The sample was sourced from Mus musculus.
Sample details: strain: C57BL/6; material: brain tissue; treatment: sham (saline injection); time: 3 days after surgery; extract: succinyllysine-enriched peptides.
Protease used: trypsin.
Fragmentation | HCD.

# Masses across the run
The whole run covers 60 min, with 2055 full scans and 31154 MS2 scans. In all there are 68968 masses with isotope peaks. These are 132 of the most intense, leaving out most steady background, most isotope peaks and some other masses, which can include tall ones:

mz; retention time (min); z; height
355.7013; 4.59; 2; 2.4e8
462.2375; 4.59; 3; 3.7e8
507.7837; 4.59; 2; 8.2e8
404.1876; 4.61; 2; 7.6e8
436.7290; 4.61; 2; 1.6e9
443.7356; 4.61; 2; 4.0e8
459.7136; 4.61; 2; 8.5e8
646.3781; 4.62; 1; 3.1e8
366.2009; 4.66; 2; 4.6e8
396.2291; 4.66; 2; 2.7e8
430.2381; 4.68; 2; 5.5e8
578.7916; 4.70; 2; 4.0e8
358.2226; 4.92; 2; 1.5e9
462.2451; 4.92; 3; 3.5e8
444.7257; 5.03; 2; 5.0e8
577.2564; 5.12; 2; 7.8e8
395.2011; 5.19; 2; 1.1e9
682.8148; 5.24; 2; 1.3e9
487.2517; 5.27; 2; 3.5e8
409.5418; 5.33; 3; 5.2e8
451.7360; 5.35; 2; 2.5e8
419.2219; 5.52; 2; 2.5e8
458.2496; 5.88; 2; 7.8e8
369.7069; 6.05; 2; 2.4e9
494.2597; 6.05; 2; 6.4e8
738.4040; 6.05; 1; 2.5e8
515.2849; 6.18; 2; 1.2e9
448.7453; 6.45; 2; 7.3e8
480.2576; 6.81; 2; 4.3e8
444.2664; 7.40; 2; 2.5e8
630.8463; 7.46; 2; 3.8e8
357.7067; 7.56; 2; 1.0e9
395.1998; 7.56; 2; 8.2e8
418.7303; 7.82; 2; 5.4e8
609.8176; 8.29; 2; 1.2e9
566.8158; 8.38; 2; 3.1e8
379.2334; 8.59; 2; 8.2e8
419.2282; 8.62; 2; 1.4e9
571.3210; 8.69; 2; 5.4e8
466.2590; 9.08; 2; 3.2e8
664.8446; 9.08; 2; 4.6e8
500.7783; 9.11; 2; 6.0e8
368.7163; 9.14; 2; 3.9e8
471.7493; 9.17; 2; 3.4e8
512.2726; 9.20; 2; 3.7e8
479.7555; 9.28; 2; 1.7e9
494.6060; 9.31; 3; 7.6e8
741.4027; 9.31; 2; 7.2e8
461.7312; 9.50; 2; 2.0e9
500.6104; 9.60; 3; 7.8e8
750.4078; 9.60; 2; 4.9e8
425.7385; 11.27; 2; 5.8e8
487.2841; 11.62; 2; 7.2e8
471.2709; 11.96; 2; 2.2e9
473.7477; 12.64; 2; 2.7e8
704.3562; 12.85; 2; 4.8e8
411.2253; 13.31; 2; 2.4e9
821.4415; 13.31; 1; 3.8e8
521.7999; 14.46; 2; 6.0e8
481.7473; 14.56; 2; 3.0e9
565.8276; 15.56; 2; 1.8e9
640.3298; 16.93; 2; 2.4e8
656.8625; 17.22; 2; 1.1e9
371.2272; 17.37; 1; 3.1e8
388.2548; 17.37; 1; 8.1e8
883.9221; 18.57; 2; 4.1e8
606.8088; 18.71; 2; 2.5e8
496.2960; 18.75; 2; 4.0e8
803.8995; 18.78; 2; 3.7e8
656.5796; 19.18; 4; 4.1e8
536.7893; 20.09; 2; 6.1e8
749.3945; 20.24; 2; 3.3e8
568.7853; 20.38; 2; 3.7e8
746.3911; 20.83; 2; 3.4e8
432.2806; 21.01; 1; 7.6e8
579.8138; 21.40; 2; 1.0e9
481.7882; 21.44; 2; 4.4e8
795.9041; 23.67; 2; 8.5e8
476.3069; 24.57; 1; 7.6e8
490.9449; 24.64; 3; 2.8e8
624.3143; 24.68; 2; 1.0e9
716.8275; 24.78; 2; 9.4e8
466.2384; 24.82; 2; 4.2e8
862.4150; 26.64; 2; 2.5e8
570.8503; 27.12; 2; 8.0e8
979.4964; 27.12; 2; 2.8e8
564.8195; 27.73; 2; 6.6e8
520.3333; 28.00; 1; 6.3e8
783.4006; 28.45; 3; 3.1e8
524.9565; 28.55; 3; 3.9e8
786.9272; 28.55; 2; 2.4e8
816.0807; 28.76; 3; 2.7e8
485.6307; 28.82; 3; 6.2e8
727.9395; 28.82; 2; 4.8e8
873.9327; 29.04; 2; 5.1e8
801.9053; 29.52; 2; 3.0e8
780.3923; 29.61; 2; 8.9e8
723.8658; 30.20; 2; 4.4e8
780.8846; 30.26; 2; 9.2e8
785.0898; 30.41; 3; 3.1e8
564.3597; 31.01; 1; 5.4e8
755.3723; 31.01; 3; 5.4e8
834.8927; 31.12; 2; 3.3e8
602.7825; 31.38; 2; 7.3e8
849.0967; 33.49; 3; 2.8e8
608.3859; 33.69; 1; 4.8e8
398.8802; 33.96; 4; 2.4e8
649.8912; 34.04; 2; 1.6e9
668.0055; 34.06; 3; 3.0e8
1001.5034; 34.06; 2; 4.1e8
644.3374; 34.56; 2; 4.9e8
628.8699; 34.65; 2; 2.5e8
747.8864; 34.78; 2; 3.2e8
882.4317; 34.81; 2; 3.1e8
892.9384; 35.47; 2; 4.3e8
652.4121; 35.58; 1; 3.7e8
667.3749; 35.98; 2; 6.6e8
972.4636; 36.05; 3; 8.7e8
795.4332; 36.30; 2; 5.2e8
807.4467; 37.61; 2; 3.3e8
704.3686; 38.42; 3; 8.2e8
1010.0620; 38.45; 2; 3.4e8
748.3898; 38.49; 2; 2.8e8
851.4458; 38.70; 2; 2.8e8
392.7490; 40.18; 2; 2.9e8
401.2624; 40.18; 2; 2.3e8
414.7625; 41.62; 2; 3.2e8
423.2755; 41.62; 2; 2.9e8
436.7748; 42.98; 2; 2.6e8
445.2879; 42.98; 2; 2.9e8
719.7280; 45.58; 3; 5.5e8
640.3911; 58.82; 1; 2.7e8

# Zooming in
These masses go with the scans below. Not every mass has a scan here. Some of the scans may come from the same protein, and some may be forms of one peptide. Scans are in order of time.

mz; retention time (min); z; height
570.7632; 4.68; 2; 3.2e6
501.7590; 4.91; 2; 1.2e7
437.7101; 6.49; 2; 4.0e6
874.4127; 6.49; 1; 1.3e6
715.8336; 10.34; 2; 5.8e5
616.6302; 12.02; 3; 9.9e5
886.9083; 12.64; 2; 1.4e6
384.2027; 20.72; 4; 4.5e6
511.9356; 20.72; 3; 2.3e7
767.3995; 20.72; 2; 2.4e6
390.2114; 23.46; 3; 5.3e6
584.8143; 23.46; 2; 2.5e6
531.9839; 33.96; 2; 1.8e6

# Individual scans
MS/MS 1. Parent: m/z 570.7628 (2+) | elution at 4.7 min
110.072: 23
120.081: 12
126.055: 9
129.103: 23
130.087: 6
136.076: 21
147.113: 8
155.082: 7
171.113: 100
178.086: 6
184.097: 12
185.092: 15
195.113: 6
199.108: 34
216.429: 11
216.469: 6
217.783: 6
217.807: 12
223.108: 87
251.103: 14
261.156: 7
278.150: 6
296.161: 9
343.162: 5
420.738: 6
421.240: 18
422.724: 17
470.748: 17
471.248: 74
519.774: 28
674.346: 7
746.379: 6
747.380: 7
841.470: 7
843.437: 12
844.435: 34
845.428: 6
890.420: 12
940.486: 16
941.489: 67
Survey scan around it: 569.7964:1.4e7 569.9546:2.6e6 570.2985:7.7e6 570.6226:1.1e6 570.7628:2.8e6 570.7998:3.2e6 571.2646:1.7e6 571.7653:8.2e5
Plausible peptides:
- SYTDANK[Succinyl]NK | fair
Protein: Cytochrome c, somatic (Cycs, P62897) (or a close relative), if the peptide is right
Labelled peaks: 223.108 is a2, 129.103 is y1-H2O, 136.076 is immonium Y, 251.103 is b2, 890.420 is y7, 147.113 is y1, 261.156 is y2, 674.346 is y5, 130.087 is y1-NH3

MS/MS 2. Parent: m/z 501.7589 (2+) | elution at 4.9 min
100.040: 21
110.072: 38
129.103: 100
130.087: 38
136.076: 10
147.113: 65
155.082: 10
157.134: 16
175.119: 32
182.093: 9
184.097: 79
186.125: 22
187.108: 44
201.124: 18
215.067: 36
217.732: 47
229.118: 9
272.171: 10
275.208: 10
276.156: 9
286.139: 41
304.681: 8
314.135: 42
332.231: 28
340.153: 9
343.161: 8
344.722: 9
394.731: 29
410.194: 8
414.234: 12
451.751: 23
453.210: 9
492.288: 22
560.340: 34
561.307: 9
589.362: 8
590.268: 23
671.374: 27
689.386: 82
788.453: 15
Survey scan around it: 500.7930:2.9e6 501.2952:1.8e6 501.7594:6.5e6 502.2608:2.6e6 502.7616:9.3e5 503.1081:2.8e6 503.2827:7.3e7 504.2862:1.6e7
Plausible peptides:
- [Acetyl]-GDVEK[Succinyl]GKK | firm
Protein: Cytochrome c, somatic (Cycs, P62897)
Labelled peaks: 129.103 is y1-H2O, 689.386 is y5, 147.113 is y1, 314.135 is b3, 286.139 is a3, 130.087 is y1-NH3, 215.067 is b2, 560.340 is y4, 394.731 is y6 2+, 332.231 is y3, 671.374 is y5-H2O, 186.125 is int GK, 100.040 is b1, 201.124 is int VE-CO, 788.453 is y6, 414.234 is int K[Succinyl]GK, 275.208 is y2, 229.118 is int VE

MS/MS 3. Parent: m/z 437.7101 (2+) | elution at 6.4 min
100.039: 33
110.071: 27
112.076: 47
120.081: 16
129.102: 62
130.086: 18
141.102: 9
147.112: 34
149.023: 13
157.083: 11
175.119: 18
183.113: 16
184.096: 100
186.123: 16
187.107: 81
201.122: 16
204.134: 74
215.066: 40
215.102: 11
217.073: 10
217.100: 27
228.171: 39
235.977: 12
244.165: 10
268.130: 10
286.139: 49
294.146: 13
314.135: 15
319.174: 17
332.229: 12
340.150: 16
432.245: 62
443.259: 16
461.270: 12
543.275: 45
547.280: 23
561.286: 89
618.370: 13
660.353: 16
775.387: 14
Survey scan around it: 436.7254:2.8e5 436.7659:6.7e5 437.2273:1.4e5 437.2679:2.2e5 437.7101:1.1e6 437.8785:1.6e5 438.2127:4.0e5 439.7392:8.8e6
Compared with scan 2, the neutral mass is about 128.10 Da lighter. The peaks in common include scan 2's b1, b2, b3 and y1. Moved by the same mass: scan 2's y3 to 204.134 (y2 here), y4 to 432.245 (y3 here), y5 to 561.286 (y4 here), y6 to 660.353 (y5 here).
Plausible peptides:
- [Acetyl]-GDVEK[Succinyl]GK | firm
Protein: Cytochrome c, somatic (Cycs, P62897)
Labelled peaks: 561.286 is y4, 187.107 is y2-NH3, 204.134 is y2, 129.102 is y1-H2O, 432.245 is y3, 286.139 is a3, 543.275 is y4-H2O, 215.066 is b2, 147.112 is y1, 100.039 is b1, 130.086 is y1-NH3, 660.353 is y5, 186.123 is y2-H2O, 314.135 is b3, 775.387 is y6, 215.102 is int DV

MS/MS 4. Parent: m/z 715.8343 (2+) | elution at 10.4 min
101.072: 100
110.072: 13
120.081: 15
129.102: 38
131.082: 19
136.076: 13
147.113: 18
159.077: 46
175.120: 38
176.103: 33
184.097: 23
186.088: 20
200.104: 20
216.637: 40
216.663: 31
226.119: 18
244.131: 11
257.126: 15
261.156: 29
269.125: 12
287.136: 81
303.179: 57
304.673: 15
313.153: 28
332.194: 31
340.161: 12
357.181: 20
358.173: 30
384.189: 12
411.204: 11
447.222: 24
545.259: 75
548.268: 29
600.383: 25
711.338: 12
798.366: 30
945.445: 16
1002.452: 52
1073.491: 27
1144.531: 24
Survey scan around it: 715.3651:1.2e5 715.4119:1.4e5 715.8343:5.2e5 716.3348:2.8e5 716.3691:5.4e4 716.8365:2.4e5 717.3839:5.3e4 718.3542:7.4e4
Plausible peptides:
- TGQAAGFSYTDANK | firm
Protein: Cytochrome c, somatic (Cycs, P62897)
Labelled peaks: 101.072 is immonium Q, 287.136 is b3, 1002.452 is y9, 159.077 is b2, 129.102 is y1-H2O, 332.194 is y3, 798.366 is y7, 358.173 is b4, 261.156 is y2, 548.268 is y5, 1073.491 is y10, 1144.531 is y11, 447.222 is y4, 186.088 is int GQ, 200.104 is int QA, 131.082 is a2, 147.113 is y1, 257.126 is int GQA, 120.081 is immonium F, 136.076 is immonium Y, 711.338 is y6, 269.125 is b3-H2O, 340.161 is b4-H2O, 411.204 is b5-H2O, 244.131 is y2-NH3

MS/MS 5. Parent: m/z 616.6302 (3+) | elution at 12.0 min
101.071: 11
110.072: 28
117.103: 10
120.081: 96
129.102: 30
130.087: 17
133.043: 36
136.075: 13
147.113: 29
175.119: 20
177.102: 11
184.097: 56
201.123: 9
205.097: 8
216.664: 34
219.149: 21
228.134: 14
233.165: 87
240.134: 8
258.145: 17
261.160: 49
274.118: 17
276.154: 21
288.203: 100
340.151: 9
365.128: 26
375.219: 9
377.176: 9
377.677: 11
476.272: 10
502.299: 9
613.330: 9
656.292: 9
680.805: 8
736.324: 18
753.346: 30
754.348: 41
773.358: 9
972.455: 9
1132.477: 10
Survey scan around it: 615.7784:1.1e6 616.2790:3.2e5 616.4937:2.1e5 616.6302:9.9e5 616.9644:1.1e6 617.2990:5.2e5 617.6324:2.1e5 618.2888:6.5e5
Plausible peptides:
- IFVQK[Succinyl]C[Carbamidomethyl]AQC[Carbamidomethyl]HTVEK | firm
Protein: Cytochrome c, somatic (Cycs, P62897) (or a close relative)
Labelled peaks: 120.081 is immonium F, 233.165 is a2, 261.160 is b2, 133.043 is immonium C(cam), 129.102 is y1-H2O, 147.113 is y1, 110.072 is immonium H, 276.154 is y2, 736.324 is y11-NH3 2+, 130.087 is y1-NH3, 258.145 is y2-H2O, 228.134 is int VQ, 101.071 is immonium Q, 1132.477 is y9, 476.272 is y4, 773.358 is y6, 375.219 is y3, 972.455 is y8, 201.123 is int TV, 613.330 is y5, 680.805 is y10 2+

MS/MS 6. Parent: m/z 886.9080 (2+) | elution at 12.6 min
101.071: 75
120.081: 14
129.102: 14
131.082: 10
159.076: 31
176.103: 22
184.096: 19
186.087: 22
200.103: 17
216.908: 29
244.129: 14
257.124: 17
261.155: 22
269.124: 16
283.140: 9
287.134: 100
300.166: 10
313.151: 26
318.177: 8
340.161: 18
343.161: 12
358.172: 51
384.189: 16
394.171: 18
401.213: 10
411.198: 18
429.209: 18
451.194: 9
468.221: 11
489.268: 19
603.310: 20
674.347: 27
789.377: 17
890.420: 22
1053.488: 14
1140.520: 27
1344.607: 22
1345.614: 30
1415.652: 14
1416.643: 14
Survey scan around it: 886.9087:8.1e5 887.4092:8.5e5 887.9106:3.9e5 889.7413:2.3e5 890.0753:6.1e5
Relative to scan 4, the neutral mass is about 342.15 Da heavier. Recurring here: that scan's b2, b3, b4 and y2. Moved by the same mass: scan 4's y1 to 489.268 (y3 here), y3 to 674.347 (y5 here), y4 to 789.377 (y6 here), y5 to 890.420 (y7 here), y6 to 1053.488 (y8 here).
Plausible peptides:
- TGQAAGFSYTDANK[Succinyl]NK | firm
Protein: Cytochrome c, somatic (Cycs, P62897)
Labelled peaks: 287.134 is b3, 101.071 is immonium Q, 358.172 is b4, 159.076 is b2, 1345.614 is y11 13C, 1140.520 is y9, 674.347 is y5, 1344.607 is y11, 186.087 is int GQ, 261.155 is y2, 890.420 is y7, 603.310 is y4, 489.268 is y3, 411.198 is b5-H2O, 429.209 is b5, 340.161 is b4-H2O, 200.103 is int QA, 789.377 is y6, 257.124 is int GQA, 269.124 is b3-H2O, 1416.643 is y12 13C, 1415.652 is y12, 129.102 is y1-H2O, 244.129 is y2-NH3, 120.081 is immonium F, 1053.488 is y8, 343.161 is int NK[Succinyl], 468.221 is b6-H2O, 401.213 is a5, 131.082 is a2

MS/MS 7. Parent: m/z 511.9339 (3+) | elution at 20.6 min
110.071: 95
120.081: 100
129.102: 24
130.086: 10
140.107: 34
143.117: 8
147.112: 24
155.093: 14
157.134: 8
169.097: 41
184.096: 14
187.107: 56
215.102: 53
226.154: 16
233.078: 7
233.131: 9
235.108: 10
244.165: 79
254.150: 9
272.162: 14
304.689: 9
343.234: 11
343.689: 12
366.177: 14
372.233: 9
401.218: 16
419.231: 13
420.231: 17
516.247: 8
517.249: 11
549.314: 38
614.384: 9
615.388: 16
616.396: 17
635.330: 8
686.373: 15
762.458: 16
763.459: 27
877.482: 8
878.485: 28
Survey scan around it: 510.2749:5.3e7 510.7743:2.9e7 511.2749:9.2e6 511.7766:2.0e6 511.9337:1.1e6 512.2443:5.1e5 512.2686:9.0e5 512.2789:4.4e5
Plausible peptides:
- HK[Succinyl]TGPNLHGLFGR | good
Protein: Cytochrome c, somatic (Cycs, P62897)
Labelled peaks: 120.081 is immonium F, 110.071 is immonium H, 549.314 is y5, 686.373 is y6, 366.177 is b2, 343.689 is y6 2+

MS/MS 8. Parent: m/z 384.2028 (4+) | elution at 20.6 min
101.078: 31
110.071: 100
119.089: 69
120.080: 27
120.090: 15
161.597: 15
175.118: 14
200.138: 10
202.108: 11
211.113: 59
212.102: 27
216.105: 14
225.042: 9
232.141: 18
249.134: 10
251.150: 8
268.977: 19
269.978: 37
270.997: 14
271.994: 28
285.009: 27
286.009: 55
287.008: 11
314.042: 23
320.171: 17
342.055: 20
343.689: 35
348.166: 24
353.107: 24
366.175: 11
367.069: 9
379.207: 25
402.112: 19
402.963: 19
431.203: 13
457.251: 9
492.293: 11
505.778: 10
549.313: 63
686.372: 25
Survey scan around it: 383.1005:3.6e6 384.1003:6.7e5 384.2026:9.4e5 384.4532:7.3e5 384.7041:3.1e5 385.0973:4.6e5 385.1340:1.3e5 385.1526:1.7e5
The same neutral mass as scan 7, in a different charge state and at about the same time. Shared peaks include scan 7's b2, y5, y6 and y6 2+.
Plausible peptides:
- HK[Succinyl]TGPNLHGLFGR | firm
Protein: Cytochrome c, somatic (Cycs, P62897)
Labelled peaks: 110.071 is immonium H, 549.313 is y5, 343.689 is y6 2+, 120.080 is immonium F, 686.372 is y6, 379.207 is y3, 348.166 is b2-H2O, 232.141 is y2, 175.118 is y1, 492.293 is y4, 366.175 is b2, 505.778 is y9 2+, 457.251 is y8 2+

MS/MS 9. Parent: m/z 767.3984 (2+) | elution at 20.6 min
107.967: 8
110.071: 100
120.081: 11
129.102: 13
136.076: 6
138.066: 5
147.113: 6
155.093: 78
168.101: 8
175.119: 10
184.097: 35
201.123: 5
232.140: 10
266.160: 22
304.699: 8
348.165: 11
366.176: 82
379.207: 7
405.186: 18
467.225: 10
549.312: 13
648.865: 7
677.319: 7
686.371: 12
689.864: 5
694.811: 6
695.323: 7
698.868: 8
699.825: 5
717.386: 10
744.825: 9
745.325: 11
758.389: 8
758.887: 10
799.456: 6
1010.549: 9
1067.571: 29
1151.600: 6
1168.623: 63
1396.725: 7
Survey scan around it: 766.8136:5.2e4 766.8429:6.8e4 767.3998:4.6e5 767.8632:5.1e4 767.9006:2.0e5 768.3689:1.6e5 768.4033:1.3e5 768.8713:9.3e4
The same neutral mass as scan 8, at another charge and at about the same time. The peaks in common include scan 8's b2, y1, y2, y3, y5 and y6.
Plausible peptides:
- HK[Succinyl]TGPNLHGLFGR | firm
Protein: Cytochrome c, somatic (Cycs, P62897)
Labelled peaks: 110.071 is immonium H, 366.176 is b2, 1168.623 is y11, 1067.571 is y10, 549.312 is y5, 686.371 is y6, 348.165 is b2-H2O, 120.081 is immonium F, 175.119 is y1, 232.140 is y2, 758.887 is prec-NH3 2+, 467.225 is b3, 1010.549 is y9, 698.868 is y12 2+, 758.389 is prec-H2O 2+, 379.207 is y3, 1396.725 is y12, 1151.600 is y11-NH3, 799.456 is y7, 689.864 is y12-H2O 2+

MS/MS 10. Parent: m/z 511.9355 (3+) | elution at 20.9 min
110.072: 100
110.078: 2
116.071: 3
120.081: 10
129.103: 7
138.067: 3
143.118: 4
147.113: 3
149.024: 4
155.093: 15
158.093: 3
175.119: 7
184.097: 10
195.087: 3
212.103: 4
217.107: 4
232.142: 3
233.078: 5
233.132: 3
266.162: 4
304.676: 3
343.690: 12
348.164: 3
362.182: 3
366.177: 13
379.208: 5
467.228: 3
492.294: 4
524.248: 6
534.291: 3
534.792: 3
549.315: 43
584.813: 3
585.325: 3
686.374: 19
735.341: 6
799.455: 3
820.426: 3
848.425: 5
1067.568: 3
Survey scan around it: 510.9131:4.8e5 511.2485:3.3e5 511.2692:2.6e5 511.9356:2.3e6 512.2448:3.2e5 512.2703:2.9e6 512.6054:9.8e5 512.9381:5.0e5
Same neutral mass as scan 9, at another charge and at about the same time. Shared peaks include scan 9's b3, y1, y2, y3, y5, y6, y7 and y10.
Plausible peptides:
- HK[Succinyl]TGPNLHGLFGR | firm
Protein: Cytochrome c, somatic (Cycs, P62897)
Labelled peaks: 110.072 is immonium H, 549.315 is y5, 686.374 is y6, 366.177 is b2, 343.690 is y6 2+, 120.081 is immonium F, 175.119 is y1, 735.341 is b6, 524.248 is b4, 848.425 is b7, 379.208 is y3, 492.294 is y4, 212.103 is int PN, 820.426 is a7, 534.792 is y10 2+ 13C, 195.087 is int HG, 1067.568 is y10, 158.093 is y1-NH3, 348.164 is b2-H2O, 799.455 is y7, 584.813 is y11 2+, 467.228 is b3, 232.142 is y2, 534.291 is y10 2+, 362.182 is y3-NH3

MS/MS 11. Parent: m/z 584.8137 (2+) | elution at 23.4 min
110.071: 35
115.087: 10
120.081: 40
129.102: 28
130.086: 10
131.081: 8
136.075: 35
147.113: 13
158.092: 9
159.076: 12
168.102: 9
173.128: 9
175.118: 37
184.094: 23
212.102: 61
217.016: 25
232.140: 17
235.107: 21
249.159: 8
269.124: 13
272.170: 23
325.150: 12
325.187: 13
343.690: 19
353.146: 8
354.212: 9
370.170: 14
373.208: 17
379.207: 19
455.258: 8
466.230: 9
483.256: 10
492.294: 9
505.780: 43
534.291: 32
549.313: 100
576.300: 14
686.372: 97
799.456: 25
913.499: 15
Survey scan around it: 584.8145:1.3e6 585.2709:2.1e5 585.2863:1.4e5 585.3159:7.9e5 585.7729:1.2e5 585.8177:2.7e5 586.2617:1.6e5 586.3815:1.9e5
Compared with scan 7, this peptide measures about 365.17 Da lighter. Shared peaks include that scan's y5, y6 and y6 2+.
Plausible peptides:
- TGPNLHGLFGR | firm
Protein: Cytochrome c, somatic (Cycs, P62897)
Labelled peaks: 549.313 is y5, 686.372 is y6, 212.102 is int PN, 505.780 is y9 2+, 120.081 is immonium F, 175.118 is y1, 110.071 is immonium H, 534.291 is y10 2+, 799.456 is y7, 379.207 is y3, 343.690 is y6 2+, 232.140 is y2, 913.499 is y8, 370.170 is b4, 576.300 is prec-NH3 2+, 269.124 is int GPN, 325.187 is int PNL, 159.076 is b2, 483.256 is b5, 158.092 is y1-NH3, 492.294 is y4, 466.230 is b5-NH3, 353.146 is b4-NH3, 131.081 is a2, 455.258 is a5

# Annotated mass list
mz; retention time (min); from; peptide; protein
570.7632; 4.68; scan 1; SYTDANK[Succinyl]NK (uncertain); Cycs (or a close relative), if the peptide is right
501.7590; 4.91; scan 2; [Acetyl]-GDVEK[Succinyl]GKK; Cycs
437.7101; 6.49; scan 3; [Acetyl]-GDVEK[Succinyl]GK; Cycs
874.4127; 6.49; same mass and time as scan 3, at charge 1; [Acetyl]-GDVEK[Succinyl]GK; Cycs
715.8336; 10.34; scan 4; TGQAAGFSYTDANK; Cycs
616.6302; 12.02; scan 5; IFVQK[Succinyl]C[Carbamidomethyl]AQC[Carbamidomethyl]HTVEK; Cycs (or a close relative)
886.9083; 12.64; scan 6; TGQAAGFSYTDANK[Succinyl]NK; Cycs
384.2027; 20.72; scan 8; HK[Succinyl]TGPNLHGLFGR; Cycs
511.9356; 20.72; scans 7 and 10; HK[Succinyl]TGPNLHGLFGR; Cycs
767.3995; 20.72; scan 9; HK[Succinyl]TGPNLHGLFGR; Cycs
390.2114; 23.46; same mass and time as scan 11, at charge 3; TGPNLHGLFGR; Cycs
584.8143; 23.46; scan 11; TGPNLHGLFGR; Cycs
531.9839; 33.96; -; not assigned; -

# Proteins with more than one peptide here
- Scans 2, 3, 4, 5, 6, 7, 8, 9, 10 and 11: 7 peptides of Cytochrome c, somatic (Cycs, P62897). These scans cover residues 2-23, 27-39 and 41-56 of its 105 residues. 1 of the peptides could also come from a close relative. Scan 1 may belong here too.